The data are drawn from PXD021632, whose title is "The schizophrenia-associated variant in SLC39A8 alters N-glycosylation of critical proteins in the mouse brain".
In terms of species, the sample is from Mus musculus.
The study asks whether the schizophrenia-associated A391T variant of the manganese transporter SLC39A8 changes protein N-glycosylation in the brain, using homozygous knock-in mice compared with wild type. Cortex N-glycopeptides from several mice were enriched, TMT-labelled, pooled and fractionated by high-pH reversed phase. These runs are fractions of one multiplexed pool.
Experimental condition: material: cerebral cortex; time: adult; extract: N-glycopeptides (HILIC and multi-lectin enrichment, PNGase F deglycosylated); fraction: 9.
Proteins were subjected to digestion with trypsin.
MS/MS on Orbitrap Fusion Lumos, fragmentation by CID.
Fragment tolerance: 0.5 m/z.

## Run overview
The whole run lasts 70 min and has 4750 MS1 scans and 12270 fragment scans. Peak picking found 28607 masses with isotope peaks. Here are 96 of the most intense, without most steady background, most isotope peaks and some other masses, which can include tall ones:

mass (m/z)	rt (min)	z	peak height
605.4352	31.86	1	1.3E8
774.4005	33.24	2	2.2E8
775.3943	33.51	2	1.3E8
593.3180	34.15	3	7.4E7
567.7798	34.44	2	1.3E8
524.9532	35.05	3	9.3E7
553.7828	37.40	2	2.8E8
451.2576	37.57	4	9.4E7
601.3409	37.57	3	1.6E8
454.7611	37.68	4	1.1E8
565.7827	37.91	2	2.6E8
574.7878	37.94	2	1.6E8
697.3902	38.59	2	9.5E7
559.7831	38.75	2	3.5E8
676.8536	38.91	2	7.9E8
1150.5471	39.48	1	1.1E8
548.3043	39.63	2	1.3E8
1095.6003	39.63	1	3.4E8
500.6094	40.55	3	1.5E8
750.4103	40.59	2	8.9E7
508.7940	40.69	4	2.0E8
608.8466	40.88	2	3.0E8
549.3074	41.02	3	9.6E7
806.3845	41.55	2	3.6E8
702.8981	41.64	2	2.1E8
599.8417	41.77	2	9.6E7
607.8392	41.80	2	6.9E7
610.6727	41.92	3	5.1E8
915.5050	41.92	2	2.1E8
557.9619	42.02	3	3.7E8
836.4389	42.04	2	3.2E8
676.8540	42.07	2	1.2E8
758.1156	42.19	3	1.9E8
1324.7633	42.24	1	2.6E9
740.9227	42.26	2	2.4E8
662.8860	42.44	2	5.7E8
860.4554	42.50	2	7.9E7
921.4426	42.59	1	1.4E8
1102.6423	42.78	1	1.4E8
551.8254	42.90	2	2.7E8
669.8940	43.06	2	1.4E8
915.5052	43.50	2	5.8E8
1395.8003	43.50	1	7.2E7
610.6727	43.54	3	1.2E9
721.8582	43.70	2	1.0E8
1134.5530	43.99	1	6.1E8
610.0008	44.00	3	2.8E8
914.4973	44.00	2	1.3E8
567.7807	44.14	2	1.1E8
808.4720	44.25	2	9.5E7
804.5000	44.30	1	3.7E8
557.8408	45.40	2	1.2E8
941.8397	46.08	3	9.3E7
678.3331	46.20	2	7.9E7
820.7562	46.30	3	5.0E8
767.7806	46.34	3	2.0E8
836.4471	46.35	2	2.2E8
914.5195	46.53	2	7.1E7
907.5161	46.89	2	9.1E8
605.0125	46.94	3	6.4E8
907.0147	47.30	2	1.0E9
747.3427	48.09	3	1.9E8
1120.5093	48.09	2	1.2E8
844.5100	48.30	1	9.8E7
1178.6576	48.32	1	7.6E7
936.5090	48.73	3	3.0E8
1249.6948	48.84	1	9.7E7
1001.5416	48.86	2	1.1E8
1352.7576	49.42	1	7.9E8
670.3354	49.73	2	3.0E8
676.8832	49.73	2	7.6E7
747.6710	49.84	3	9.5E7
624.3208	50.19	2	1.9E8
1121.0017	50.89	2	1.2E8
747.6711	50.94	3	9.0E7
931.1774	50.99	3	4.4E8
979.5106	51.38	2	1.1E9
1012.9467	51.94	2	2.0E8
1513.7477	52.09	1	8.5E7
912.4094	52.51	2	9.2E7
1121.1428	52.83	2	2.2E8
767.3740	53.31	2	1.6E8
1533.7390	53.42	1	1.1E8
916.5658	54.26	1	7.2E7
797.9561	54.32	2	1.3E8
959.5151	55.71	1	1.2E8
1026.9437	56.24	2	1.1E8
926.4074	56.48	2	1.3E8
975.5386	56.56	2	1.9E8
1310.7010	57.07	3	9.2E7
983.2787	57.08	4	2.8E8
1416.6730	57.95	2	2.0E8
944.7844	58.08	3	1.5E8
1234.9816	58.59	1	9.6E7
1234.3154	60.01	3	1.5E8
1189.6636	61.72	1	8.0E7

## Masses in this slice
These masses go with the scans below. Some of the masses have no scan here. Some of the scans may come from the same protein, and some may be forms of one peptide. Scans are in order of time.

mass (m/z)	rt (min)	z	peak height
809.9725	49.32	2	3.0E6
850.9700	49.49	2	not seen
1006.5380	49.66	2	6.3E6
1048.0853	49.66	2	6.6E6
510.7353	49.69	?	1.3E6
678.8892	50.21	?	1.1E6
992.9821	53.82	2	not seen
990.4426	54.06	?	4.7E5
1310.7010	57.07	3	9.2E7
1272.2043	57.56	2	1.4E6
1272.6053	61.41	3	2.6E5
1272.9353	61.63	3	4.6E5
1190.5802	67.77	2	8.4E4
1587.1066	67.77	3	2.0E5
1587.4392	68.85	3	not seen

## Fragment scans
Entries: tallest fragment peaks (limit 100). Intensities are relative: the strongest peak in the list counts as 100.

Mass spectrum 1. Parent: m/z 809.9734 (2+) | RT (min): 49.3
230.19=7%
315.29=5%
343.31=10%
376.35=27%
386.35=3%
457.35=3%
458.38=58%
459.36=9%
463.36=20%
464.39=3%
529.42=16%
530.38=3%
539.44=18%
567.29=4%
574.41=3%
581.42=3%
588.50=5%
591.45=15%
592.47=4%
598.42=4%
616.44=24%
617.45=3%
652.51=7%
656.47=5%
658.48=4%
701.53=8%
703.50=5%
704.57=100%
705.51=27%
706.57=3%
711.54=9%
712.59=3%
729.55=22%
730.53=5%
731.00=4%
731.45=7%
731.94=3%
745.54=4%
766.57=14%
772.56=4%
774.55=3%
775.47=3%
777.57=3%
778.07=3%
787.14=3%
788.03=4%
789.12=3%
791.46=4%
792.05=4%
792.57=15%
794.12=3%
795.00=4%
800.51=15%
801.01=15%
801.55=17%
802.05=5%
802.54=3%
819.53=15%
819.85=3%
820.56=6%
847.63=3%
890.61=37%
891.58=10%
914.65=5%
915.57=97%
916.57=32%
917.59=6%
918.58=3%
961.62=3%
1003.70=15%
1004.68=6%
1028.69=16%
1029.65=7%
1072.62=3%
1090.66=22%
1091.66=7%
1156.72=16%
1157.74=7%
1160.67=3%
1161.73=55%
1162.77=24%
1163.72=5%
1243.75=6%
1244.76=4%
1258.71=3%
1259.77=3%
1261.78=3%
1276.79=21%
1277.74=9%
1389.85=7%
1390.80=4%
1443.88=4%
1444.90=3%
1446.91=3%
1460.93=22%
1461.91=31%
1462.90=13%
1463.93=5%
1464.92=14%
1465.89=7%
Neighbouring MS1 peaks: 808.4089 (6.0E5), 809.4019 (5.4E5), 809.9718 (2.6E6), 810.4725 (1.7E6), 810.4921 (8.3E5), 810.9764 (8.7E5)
Rank 1: [TMT6plex]-LN[Deamidated]ASIADLQSK[TMT6plex] 0.98
Marked peaks:
315.29,a1
343.31,b1
376.35,y1
458.38,b2
459.36,b2 M+1
463.36,y2
464.39,y2 M+1
529.42,b3
530.38,b3 M+1
574.41,y3-NH3
581.42,y9(2+)
588.50,a4
591.45,y3
592.47,y3 M+1
598.42,b4-H2O
616.44,b4
617.45,b4 M+1
701.53,a5
704.57,y4
705.51,y4 M+1
711.54,b5-H2O
729.55,b5
730.53,b5 M+1
772.56,a6
800.51,b6
801.01,precursor-H2O(2+)
819.53,y5
890.61,y6
891.58,y6 M+1
915.57,b7
916.57,b7 M+1
1003.70,y7
1004.68,y7 M+1
1028.69,b8
1029.65,b8 M+1
1072.62,y8-H2O
1090.66,y8
1091.66,y8 M+1
1156.72,b9
1157.74,b9 M+1
1161.73,y9
1162.77,y9 M+1
1243.75,b10
1244.76,b10 M+1
1258.71,y10-H2O
1259.77,y10-NH3
1276.79,y10
1277.74,y10 M+1

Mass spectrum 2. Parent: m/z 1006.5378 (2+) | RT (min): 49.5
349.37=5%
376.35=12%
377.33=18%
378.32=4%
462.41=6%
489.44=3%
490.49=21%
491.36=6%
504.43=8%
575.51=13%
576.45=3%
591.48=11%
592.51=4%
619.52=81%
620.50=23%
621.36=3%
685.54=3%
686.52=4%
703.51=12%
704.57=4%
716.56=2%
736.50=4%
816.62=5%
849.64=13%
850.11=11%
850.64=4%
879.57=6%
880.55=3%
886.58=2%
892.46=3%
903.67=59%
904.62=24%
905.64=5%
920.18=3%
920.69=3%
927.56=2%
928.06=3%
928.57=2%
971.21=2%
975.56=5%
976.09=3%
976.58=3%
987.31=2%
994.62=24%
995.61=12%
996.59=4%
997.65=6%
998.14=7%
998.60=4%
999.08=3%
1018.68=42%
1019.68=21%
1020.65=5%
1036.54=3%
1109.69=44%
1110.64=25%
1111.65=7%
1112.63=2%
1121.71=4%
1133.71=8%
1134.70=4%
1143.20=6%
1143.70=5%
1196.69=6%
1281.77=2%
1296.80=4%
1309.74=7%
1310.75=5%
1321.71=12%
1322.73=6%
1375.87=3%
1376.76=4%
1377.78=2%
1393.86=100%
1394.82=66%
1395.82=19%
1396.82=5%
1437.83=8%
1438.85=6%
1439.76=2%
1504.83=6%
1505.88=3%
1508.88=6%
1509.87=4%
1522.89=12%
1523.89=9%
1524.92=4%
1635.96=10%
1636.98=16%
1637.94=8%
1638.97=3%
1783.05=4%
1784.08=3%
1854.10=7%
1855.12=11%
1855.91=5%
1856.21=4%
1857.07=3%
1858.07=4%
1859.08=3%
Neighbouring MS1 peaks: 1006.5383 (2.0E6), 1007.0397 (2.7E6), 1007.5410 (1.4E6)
Rank 1: [TMT6plex]-FLEPYN[Deamidated]DSIQAQK[TMT6plex] 0.99
Marked peaks:
349.37,a1
376.35,y1
377.33,b1
378.32,b1 M+1
462.41,a2
490.49,b2
491.36,b2 M+1
504.43,y2
575.51,y3
576.45,y3 M+1
591.48,a3
619.52,b3
620.50,b3 M+1
685.54,y4-H2O
686.52,y4-NH3
703.51,y4
704.57,y4 M+1
716.56,b4
816.62,y5
879.57,b5
880.55,b5 M+1
886.58,y6-NH3
903.67,y6
904.62,y6 M+1
994.62,b6
995.61,b6 M+1
997.65,precursor-H2O(2+)
1018.68,y7
1019.68,y7 M+1
1109.69,b7
1110.64,b7 M+1
1133.71,y8
1134.70,y8 M+1
1196.69,b8
1281.77,a9
1296.80,y9
1309.74,b9
1310.75,b9 M+1
1375.87,y10-H2O
1376.76,y10-NH3
1377.78,y10-NH3 M+1
1393.86,y10
1394.82,y10 M+1
1437.83,b10
1438.85,b10 M+1
1504.83,y11-H2O
1508.88,b11
1509.87,b11 M+1
1522.89,y11
1523.89,y11 M+1
1635.96,y12
1636.98,b12
1637.94,b12 M+1

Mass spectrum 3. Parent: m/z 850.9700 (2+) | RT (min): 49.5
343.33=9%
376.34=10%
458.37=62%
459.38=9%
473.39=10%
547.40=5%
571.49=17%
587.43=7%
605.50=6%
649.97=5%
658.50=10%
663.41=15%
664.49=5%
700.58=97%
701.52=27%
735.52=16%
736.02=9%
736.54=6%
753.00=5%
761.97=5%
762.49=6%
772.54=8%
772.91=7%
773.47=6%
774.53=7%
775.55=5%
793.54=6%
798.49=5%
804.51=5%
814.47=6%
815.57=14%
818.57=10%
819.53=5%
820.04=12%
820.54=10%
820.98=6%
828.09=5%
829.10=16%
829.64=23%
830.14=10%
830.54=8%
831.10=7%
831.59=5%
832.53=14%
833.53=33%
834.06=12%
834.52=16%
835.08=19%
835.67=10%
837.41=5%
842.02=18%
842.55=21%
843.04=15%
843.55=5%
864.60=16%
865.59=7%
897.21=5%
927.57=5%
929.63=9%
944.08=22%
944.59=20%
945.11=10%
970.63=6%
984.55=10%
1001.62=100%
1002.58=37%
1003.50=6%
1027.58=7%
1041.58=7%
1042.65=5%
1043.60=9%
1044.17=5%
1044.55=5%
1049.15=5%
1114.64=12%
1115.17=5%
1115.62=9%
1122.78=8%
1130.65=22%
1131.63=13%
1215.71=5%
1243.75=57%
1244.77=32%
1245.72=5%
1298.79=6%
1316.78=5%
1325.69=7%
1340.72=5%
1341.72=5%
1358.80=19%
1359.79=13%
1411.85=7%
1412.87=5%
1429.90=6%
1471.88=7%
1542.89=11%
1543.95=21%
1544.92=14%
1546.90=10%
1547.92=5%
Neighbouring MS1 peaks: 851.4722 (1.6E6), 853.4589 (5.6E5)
Rank 1: [TMT6plex]-LDLSNNN[Deamidated]LTTLPR 0.98
Marked peaks:
343.33,b1
458.37,b2
459.38,b2 M+1
571.49,b3
587.43,y5
658.50,b4
700.58,y6
701.52,y6 M+1
772.54,b5
798.49,y7-NH3
815.57,y7
842.02,precursor-H2O(2+)
929.63,y8
984.55,b7-NH3
1001.62,b7
1002.58,b7 M+1
1043.60,y9
1114.64,b8
1130.65,y10
1131.63,y10 M+1
1215.71,b9
1243.75,y11
1244.77,y11 M+1
1298.79,b10-H2O
1316.78,b10
1340.72,y12-H2O
1341.72,y12-NH3
1358.80,y12
1359.79,y12 M+1
1411.85,b11-H2O
1429.90,b11

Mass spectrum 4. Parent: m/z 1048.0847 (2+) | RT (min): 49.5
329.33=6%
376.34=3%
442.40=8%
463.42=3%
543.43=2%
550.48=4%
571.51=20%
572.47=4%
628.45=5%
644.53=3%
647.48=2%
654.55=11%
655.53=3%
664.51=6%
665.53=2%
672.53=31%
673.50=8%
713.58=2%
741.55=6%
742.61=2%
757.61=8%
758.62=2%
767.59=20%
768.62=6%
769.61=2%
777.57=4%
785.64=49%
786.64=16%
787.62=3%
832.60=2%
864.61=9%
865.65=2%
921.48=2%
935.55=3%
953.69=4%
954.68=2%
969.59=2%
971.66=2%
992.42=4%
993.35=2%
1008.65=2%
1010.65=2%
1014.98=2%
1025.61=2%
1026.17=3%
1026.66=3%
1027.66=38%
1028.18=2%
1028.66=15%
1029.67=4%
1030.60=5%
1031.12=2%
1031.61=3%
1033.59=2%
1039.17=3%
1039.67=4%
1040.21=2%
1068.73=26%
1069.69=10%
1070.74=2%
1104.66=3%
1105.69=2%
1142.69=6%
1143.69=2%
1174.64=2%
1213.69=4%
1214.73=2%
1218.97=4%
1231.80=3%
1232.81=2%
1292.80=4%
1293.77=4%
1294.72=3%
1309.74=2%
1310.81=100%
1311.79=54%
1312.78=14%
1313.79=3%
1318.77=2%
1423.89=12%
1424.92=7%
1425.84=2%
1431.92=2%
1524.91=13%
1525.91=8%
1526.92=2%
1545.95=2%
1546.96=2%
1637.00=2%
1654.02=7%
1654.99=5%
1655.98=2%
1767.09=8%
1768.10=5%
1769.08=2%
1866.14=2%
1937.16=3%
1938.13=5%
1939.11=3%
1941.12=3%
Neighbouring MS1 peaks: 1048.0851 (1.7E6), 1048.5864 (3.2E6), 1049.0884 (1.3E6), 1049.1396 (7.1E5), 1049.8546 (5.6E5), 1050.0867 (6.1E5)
Rank 1: [TMT6plex]-VIETLPAN[Deamidated]YSLNSSK[TMT6plex] 0.99
Marked peaks:
329.33,b1
376.34,y1
442.40,b2
463.42,y2
543.43,a3
550.48,y3
571.51,b3
572.47,b3 M+1
644.53,a4
654.55,b4-H2O
664.51,y4
665.53,y4 M+1
672.53,b4
673.50,b4 M+1
757.61,a5
767.59,b5-H2O
777.57,y5
785.64,b5
786.64,b5 M+1
864.61,y6 or b6-H2O
953.69,b7
954.68,b7 M+1
1027.66,y7
1039.17,precursor-H2O(2+)
1068.73,b8
1069.69,b8 M+1
1142.69,y8
1143.69,y8 M+1
1231.80,b9
1232.81,b9 M+1
1292.80,y10-H2O
1293.77,y10-NH3
1294.72,y10-NH3 M+1
1310.81,y10
1311.79,y10 M+1
1318.77,b10
1423.89,y11
1424.92,y11 M+1
1431.92,b11
1524.91,y12
1525.91,y12 M+1
1545.95,b12
1546.96,b12 M+1
1654.02,y13
1654.99,y13 M+1
1767.09,y14
1768.10,y14 M+1

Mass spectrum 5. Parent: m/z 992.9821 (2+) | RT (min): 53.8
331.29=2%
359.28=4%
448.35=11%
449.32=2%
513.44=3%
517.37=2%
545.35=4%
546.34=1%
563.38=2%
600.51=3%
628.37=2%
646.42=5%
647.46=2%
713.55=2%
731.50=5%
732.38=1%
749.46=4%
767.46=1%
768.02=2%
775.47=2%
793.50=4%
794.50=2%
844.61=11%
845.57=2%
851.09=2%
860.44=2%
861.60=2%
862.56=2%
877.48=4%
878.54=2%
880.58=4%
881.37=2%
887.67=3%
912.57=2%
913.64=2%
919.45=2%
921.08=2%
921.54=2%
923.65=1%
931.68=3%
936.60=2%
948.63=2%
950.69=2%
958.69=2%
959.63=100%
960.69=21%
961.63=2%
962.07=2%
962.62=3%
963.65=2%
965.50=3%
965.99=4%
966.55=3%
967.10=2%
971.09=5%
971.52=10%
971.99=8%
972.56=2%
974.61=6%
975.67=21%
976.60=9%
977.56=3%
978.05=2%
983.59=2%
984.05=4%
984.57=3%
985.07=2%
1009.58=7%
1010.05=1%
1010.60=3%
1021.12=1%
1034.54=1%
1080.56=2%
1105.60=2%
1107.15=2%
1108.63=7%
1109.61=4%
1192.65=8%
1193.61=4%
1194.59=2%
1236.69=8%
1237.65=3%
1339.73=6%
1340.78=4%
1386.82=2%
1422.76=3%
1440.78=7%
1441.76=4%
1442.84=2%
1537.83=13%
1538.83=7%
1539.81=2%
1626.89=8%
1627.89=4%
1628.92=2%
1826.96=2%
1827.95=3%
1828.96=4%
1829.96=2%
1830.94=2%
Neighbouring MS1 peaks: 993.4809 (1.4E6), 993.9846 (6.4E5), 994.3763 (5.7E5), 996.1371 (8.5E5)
Rank 1: [TMT6plex]-EWTFSEVQWN[Deamidated]TTAR 0.98
Marked peaks:
331.29,a1
359.28,b1
448.35,y4
449.32,y4 M+1
563.38,y5
646.42,b3
647.46,b3 M+1
731.50,y6-H2O
749.46,y6
775.47,b4-H2O
793.50,b4
794.50,b4 M+1
862.56,b5-H2O
877.48,y7
878.54,y7 M+1
880.58,b5
959.63,y8-NH3
960.69,y8-NH3 M+1
976.60,y8
977.56,y8 M+1
984.05,precursor-H2O(2+)
1009.58,b6
1105.60,y9
1108.63,b7
1109.61,b7 M+1
1192.65,y10
1193.61,y10 M+1
1236.69,b8
1237.65,b8 M+1
1339.73,y11
1340.78,y11 M+1
1440.78,y12
1441.76,y12 M+1
1537.83,b10
1538.83,b10 M+1
1626.89,y13
1627.89,y13 M+1

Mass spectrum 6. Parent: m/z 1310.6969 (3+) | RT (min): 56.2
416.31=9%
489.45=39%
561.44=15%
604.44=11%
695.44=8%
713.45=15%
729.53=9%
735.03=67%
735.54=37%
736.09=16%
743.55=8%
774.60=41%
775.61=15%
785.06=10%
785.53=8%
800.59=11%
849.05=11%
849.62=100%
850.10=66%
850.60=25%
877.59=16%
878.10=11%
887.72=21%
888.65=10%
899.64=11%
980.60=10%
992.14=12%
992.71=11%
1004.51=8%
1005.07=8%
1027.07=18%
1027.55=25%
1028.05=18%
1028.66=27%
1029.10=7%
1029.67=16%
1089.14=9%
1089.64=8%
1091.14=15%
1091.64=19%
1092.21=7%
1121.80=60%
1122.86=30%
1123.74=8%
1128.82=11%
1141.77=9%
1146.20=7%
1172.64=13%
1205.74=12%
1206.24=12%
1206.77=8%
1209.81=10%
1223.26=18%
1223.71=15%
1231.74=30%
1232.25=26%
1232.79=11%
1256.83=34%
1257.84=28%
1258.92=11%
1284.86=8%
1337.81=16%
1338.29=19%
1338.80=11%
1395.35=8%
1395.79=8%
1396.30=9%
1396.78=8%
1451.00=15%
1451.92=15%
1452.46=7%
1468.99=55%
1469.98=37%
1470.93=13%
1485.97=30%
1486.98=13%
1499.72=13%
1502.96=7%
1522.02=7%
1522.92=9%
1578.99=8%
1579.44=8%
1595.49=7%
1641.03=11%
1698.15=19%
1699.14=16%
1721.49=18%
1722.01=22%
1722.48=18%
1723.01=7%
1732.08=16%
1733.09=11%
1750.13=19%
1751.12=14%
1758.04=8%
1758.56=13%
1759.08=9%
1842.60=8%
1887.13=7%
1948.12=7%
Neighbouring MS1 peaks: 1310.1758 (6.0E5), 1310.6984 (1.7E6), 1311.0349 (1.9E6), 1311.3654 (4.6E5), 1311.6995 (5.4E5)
Rank 1: unassigned

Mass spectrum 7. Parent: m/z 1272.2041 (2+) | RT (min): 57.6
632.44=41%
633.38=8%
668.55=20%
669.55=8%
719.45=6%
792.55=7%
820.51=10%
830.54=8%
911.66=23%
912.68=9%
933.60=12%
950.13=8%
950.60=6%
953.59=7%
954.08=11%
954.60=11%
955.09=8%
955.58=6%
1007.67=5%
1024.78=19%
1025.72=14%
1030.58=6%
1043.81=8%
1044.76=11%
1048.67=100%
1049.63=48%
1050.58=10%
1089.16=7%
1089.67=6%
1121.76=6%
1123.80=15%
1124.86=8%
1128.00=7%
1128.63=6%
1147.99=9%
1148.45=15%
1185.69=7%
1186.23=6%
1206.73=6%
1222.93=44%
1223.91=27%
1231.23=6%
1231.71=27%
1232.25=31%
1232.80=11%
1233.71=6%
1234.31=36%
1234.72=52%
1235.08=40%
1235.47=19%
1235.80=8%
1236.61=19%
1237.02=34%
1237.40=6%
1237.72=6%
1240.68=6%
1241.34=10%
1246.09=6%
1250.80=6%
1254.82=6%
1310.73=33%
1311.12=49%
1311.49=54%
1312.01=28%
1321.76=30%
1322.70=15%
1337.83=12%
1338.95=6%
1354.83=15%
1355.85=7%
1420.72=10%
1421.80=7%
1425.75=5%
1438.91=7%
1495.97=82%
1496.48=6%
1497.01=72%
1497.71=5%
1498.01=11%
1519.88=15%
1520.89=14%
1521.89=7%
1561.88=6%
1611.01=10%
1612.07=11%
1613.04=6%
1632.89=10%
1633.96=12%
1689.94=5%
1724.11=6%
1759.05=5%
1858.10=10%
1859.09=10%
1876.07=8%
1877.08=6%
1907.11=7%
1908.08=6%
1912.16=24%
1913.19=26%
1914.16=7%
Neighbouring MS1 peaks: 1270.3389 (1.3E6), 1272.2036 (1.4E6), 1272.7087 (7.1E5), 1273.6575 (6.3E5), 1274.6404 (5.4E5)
Rank 1: [TMT6plex]-SVTN[Deamidated]STLN[Deamidated]GTDVVLGSVPVIIAR 0.95
Marked peaks:
632.44,b4
633.38,b4 M+1
668.55,y6
719.45,b5
792.55,a6
820.51,b6
911.66,y9
912.68,y9 M+1
933.60,b7
1007.67,y10-NH3
1024.78,y10
1025.72,y10 M+1
1030.58,b8-H2O
1048.67,b8
1049.63,b8 M+1
1123.80,y11
1124.86,y11 M+1
1206.73,b10
1222.93,y12
1223.91,y12 M+1
1321.76,b11
1322.70,b11 M+1
1337.83,y13
1338.95,y13 M+1
1420.72,b12
1421.80,b12 M+1
1438.91,y14
1495.97,y15
1519.88,b13
1520.89,b13 M+1
1611.01,y16
1612.07,y16 M+1
1632.89,b14
1633.96,b14 M+1
1689.94,b15
1724.11,y17
1759.05,b16-H2O
1858.10,b17-H2O
1876.07,b17
1877.08,b17 M+1
1912.16,y19
1913.19,y19 M+1

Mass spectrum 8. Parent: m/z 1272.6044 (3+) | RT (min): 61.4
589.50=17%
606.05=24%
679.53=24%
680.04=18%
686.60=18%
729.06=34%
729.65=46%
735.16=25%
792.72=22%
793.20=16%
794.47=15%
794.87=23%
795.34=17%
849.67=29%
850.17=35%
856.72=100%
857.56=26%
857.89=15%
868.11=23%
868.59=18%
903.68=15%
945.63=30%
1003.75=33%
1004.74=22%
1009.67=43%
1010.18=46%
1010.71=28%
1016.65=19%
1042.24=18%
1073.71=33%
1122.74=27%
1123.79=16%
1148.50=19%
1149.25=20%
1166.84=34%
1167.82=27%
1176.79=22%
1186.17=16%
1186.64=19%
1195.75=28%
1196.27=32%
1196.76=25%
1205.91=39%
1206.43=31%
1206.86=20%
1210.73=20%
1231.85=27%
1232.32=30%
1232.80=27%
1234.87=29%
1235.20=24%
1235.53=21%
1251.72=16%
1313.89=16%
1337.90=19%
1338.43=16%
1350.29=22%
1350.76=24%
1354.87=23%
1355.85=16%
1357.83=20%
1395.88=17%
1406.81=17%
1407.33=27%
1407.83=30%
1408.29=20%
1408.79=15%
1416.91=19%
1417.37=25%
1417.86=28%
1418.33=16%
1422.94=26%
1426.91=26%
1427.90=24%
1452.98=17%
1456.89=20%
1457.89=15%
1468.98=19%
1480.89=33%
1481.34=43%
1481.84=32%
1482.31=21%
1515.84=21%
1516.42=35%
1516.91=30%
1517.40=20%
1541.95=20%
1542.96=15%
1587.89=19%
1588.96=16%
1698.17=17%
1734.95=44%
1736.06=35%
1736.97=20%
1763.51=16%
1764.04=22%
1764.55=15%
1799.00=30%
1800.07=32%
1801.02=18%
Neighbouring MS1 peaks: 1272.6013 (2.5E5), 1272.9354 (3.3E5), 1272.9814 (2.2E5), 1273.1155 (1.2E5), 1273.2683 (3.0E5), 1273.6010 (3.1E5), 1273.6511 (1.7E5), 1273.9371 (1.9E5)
Rank 1: [TMT6plex]-DEDAENLGHFVMFPAN[Deamidated]GSIDLM[Oxidation]YFPYYGK[TMT6plex] 0.85; alternatively anything else 0.15
Marked peaks:
589.50,b3
606.05,b9(2+)
679.53,b10(2+)
729.06,b11(2+)
856.72,y5
857.56,y5 M+1
868.11,b13(2+)
903.68,b6
1003.75,y6
1004.74,y6 M+1
1009.67,b16(2+)
1016.65,b7
1073.71,b8
1166.84,y7
1167.82,y7 M+1
1195.75,b20(2+)
1210.73,b9
1313.89,y8
1357.83,b10
1407.33,b23(2+)
1426.91,y9
1427.90,y9 M+1
1456.89,b11
1457.89,b11 M+1
1480.89,b24(2+)
1541.95,y10
1542.96,y10 M+1
1587.89,b12
1588.96,b12 M+1
1734.95,b13
1736.06,b13 M+1
1799.00,y13
1800.07,y13 M+1

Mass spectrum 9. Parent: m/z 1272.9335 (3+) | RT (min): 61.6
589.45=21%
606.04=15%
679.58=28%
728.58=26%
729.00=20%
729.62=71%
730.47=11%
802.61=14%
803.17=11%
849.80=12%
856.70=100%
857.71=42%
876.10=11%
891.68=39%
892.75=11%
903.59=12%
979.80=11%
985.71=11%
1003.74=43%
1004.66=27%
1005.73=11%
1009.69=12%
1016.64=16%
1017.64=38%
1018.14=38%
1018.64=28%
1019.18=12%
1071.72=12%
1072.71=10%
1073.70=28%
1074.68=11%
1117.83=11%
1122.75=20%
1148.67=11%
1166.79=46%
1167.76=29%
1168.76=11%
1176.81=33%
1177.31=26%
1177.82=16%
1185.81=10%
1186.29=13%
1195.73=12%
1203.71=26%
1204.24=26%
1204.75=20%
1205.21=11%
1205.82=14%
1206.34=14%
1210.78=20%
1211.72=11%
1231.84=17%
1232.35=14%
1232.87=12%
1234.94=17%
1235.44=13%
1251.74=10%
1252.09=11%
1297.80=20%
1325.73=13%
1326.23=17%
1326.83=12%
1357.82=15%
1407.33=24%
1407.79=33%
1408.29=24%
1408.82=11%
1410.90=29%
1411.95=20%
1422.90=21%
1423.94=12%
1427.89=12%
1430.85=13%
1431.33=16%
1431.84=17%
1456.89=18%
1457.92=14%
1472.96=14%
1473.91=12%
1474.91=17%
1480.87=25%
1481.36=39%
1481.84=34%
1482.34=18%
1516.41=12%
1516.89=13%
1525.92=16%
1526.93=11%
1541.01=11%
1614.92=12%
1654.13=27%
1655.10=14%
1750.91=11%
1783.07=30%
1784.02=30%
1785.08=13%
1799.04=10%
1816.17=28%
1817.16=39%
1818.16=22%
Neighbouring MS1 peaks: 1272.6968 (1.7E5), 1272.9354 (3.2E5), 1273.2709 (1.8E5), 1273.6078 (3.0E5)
Rank 1: [TMT6plex]-DEDAENLGHFVM[Oxidation]FPAN[Deamidated]GSIDLMYFPYYGK[TMT6plex] selected as M+1 0.55; alternatively [TMT6plex]-DEDAEN[Deamidated]LGHFVM[Oxidation]FPAN[Deamidated]GSIDLMYFPYYGK[TMT6plex] 0.15; alternatively anything else 0.30
The 1 Da shift has two readings: isotope or deamidation.
Marked peaks (top candidate):
589.45,b3
606.04,b9(2+)
679.58,b10(2+)
729.00,b11(2+)
802.61,b12(2+)
856.70,y5
857.71,y5 M+1
876.10,b13(2+)
903.59,b6
1003.74,y6
1004.66,y6 M+1
1016.64,b7
1017.64,b16(2+)
1073.70,b8
1074.68,b8 M+1
1166.79,y7
1167.76,y7 M+1
1203.71,b20(2+)
1210.78,b9
1211.72,b9 M+1
1297.80,y8
1325.73,b22(2+)
1357.82,b10
1407.33,b23(2+)
1410.90,y9
1411.95,y9 M+1
1456.89,b11
1457.92,b11 M+1
1480.87,b24(2+)
1525.92,y10
1526.93,y10 M+1
1750.91,b13
1783.07,y13
1784.02,y13 M+1

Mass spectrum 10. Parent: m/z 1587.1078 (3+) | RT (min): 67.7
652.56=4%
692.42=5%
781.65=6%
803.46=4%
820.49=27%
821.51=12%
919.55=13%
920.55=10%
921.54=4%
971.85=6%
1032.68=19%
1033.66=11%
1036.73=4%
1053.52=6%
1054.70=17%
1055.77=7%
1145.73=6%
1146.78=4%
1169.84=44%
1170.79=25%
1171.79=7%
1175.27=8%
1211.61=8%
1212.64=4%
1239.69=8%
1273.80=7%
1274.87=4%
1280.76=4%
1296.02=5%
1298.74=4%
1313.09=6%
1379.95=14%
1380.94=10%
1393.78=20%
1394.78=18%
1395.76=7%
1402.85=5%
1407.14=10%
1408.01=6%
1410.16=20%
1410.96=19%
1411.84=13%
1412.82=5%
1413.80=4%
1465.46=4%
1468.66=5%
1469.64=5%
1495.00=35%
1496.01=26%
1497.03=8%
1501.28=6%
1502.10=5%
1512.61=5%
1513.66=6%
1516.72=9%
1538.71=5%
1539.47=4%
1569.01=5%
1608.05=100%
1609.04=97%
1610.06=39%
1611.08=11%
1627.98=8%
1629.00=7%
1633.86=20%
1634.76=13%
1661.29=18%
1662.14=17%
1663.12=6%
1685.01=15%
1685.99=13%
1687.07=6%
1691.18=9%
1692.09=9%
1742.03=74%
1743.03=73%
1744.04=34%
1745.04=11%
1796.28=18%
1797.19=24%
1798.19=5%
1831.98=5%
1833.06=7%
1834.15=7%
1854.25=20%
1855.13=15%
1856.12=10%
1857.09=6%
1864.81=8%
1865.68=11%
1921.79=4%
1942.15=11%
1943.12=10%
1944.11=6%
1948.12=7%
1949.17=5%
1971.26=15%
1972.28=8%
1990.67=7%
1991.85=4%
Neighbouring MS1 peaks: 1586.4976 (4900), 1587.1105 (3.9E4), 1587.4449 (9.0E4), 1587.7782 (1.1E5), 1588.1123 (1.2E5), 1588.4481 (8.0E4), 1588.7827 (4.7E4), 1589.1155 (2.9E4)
Rank 1: [TMT6plex]-IPLVESWDPLDIPQNSTFEDQ[Deamidated]YSIGGPQEQILVQEWSDR 0.35; alternatively [TMT6plex]-IPLVESWDPLDIPQN[Deamidated]STFEDQYSIGGPQEQILVQEWSDR 0.25; alternatively [TMT6plex]-IPLVESWDPLDIPQNSTFEDQYSIGGPQ[Deamidated]EQILVQEWSDR 0.15; alternatively [TMT6plex]-IPLVESWDPLDIPQ[Deamidated]NSTFEDQYSIGGPQEQILVQEWSDR 0.10
The site of the modification is ambiguous.
Marked peaks (top candidate):
652.56,b4
692.42,y5
781.65,b5
803.46,y6-NH3
820.49,y6
821.51,y6 M+1
919.55,y7
920.55,y7 M+1
1032.68,y8
1033.66,y8 M+1
1036.73,b7-H2O
1054.70,b7
1055.77,b7 M+1
1145.73,y9
1146.78,y9 M+1
1169.84,b8
1170.79,b8 M+1
1175.27,y20(2+)
1239.69,y21(2+)
1273.80,y10
1274.87,y10 M+1
1379.95,b10
1380.94,b10 M+1
1402.85,y11
1407.14,y24(2+)
1410.16,b22(2+)
1495.00,b11
1496.01,b11 M+1
1608.05,b12
1609.04,b12 M+1
1627.98,y13
1629.00,y13 M+1
1685.01,y14
1685.99,y14 M+1
1691.18,y29(2+)
1742.03,y15
1743.03,y15 M+1
1796.28,y31(2+)
1833.06,b14
1834.15,b14 M+1
1855.13,y16
1856.12,y16 M+1
1942.15,y17
1943.12,y17 M+1

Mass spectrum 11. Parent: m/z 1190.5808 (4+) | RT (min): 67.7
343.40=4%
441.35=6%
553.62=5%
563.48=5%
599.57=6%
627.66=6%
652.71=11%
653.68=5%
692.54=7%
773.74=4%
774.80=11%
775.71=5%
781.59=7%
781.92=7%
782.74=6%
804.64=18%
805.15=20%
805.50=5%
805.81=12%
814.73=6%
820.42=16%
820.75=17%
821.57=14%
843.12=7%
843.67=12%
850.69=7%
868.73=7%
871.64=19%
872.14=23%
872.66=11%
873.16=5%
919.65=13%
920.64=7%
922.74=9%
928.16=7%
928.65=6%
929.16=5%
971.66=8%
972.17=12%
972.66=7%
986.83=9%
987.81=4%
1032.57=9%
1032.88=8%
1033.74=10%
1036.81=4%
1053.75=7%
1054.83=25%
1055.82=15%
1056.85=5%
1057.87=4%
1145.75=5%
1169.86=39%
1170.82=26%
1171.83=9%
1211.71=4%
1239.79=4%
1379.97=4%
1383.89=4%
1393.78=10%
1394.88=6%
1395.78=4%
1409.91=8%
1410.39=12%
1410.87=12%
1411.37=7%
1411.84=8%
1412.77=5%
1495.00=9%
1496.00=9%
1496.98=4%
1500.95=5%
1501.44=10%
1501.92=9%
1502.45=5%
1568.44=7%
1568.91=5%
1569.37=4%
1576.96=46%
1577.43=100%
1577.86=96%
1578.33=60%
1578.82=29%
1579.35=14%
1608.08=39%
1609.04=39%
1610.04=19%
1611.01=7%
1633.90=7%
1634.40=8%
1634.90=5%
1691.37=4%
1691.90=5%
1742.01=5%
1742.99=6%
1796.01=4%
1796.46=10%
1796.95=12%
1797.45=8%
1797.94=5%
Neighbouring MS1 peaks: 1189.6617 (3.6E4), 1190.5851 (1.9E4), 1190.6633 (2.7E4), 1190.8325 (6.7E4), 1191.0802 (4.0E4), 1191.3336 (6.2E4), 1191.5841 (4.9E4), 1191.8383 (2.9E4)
Rank 1: [TMT6plex]-IPLVESWDPLDIPQN[Deamidated]STFEDQYSIGGPQEQILVQEWSDR 0.25; alternatively [TMT6plex]-IPLVESWDPLDIPQNSTFEDQYSIGGPQEQ[Deamidated]ILVQEWSDR 0.20; alternatively [TMT6plex]-IPLVESWDPLDIPQNSTFEDQYSIGGPQ[Deamidated]EQILVQEWSDR 0.20; alternatively [TMT6plex]-IPLVESWDPLDIPQNSTFEDQ[Deamidated]YSIGGPQEQILVQEWSDR 0.10; alternatively anything else 0.25
The site of the modification is ambiguous.
Marked peaks (top candidate):
343.40,b1
553.62,b3
563.48,y4
652.71,b4
653.68,b4 M+1
692.54,y5
781.59,b5
804.64,b12(2+)
814.73,y13(2+)
820.42,y6
843.12,y14(2+)
850.69,b6-H2O
868.73,b6
871.64,y15(2+)
919.65,y7
920.64,y7 M+1
928.16,y16(2+)
971.66,y17(2+)
1032.57,y8
1036.81,b7-H2O
1054.83,b7
1055.82,b7 M+1
1145.75,y9
1169.86,b8
1170.82,b8 M+1
1379.97,b10
1409.91,b22(2+)
1495.00,b11
1496.00,b11 M+1
1500.95,b24-H2O(2+)
1576.96,y27(2+)
1608.08,b12
1609.04,b12 M+1
1742.01,y15
1742.99,y15 M+1
1796.01,y31(2+)

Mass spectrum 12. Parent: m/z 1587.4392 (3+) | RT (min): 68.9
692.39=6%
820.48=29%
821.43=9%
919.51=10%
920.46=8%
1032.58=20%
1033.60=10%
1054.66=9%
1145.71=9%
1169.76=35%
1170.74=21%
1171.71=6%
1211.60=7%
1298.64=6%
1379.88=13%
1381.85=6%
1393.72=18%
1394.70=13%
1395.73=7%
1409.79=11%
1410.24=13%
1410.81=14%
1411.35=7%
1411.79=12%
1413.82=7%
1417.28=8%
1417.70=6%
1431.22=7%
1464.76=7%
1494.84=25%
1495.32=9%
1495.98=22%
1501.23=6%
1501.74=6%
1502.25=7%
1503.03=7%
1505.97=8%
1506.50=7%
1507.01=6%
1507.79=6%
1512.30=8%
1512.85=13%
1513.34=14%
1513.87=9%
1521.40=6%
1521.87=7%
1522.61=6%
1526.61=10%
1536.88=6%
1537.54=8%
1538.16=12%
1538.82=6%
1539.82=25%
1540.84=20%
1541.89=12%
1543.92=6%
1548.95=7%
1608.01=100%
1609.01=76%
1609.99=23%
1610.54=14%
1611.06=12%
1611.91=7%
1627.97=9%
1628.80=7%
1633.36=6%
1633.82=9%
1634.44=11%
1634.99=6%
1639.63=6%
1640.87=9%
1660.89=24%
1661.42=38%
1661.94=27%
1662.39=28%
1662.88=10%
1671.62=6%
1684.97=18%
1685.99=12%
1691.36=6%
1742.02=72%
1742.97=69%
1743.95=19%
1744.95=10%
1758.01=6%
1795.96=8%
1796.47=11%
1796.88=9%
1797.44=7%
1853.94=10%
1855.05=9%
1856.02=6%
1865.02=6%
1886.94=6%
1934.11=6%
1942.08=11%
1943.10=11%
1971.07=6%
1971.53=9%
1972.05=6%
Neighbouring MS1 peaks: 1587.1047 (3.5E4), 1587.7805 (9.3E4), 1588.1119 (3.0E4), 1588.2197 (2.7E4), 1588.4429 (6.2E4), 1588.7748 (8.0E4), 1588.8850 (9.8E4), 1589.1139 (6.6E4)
Rank 1: [TMT6plex]-IPLVESWDPLDIPQN[Deamidated]STFEDQYSIGGPQEQ[Deamidated]ILVQEWSDR 0.20; alternatively [TMT6plex]-IPLVESWDPLDIPQN[Deamidated]STFEDQ[Deamidated]YSIGGPQEQILVQEWSDR 0.15; alternatively [TMT6plex]-IPLVESWDPLDIPQ[Deamidated]N[Deamidated]STFEDQYSIGGPQEQILVQEWSDR 0.10; alternatively [TMT6plex]-IPLVESWDPLDIPQNSTFEDQ[Deamidated]YSIGGPQEQ[Deamidated]ILVQEWSDR 0.10; alternatively anything else 0.45
The site of the modification is ambiguous.
Marked peaks (top candidate):
692.39,y5
820.48,y6
821.43,y6 M+1
919.51,y7
1032.58,y8
1033.60,y8 M+1
1054.66,b7
1145.71,y9
1169.76,b8
1170.74,b8 M+1
1379.88,b10
1409.79,b22(2+)
1464.76,y25(2+)
1494.84,b11
1608.01,b12
1609.01,b12 M+1
1633.82,y28(2+)
1691.36,y29(2+)
1742.97,y15
1796.47,y31(2+)
1853.94,y32(2+)
1865.02,b31(2+)
1943.10,y17
1971.07,b33(2+)

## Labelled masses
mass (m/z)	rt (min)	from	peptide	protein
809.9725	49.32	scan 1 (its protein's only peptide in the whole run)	[TMT6plex]-LN[Deamidated]ASIADLQSK[TMT6plex]	Lama5 (rests on one peptide)
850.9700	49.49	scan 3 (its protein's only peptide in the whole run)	[TMT6plex]-LDLSNNN[Deamidated]LTTLPR	Flrt1 (rests on one peptide)
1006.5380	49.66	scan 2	[TMT6plex]-FLEPYN[Deamidated]DSIQAQK[TMT6plex]	Atp1b2
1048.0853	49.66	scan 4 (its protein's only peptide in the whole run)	[TMT6plex]-VIETLPAN[Deamidated]YSLNSSK[TMT6plex]	Tmem181a (rests on one peptide)
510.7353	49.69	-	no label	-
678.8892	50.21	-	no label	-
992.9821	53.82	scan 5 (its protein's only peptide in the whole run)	[TMT6plex]-EWTFSEVQWN[Deamidated]TTAR	Slc35a5 (rests on one peptide)
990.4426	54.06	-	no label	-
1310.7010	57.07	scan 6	no label	-
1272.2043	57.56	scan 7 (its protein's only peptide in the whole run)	[TMT6plex]-SVTN[Deamidated]STLN[Deamidated]GTDVVLGSVPVIIAR	Mfap3l (rests on one peptide)
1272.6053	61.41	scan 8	[TMT6plex]-DEDAENLGHFVMFPAN[Deamidated]GSIDLM[Oxidation]YFPYYGK[TMT6plex]	Atp1b2
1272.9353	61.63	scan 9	[TMT6plex]-DEDAENLGHFVM[Oxidation]FPAN[Deamidated]GSIDLMYFPYYGK[TMT6plex] selected as M+1 (uncertain)	Atp1b2, if the peptide is right
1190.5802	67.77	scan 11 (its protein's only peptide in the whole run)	[TMT6plex]-IPLVESWDPLDIPQN[Deamidated]STFEDQYSIGGPQEQILVQEWSDR (only a guess)	Epdr1, if the peptide is right (rests on one peptide)
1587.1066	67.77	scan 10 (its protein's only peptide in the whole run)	[TMT6plex]-IPLVESWDPLDIPQNSTFEDQ[Deamidated]YSIGGPQEQILVQEWSDR (site uncertain)	Epdr1 (rests on one peptide)
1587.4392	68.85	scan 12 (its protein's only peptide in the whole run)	[TMT6plex]-IPLVESWDPLDIPQN[Deamidated]STFEDQYSIGGPQEQ[Deamidated]ILVQEWSDR (only a guess)	Epdr1, if the peptide is right (rests on one peptide)

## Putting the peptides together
- Scans 2 and 8: 2 peptides of Sodium/potassium-transporting ATPase subunit beta-2 (Atp1b2, P14231). These scans cover residues 113-125 and 205-233 of its 290 residues. Scan 9 may belong here too.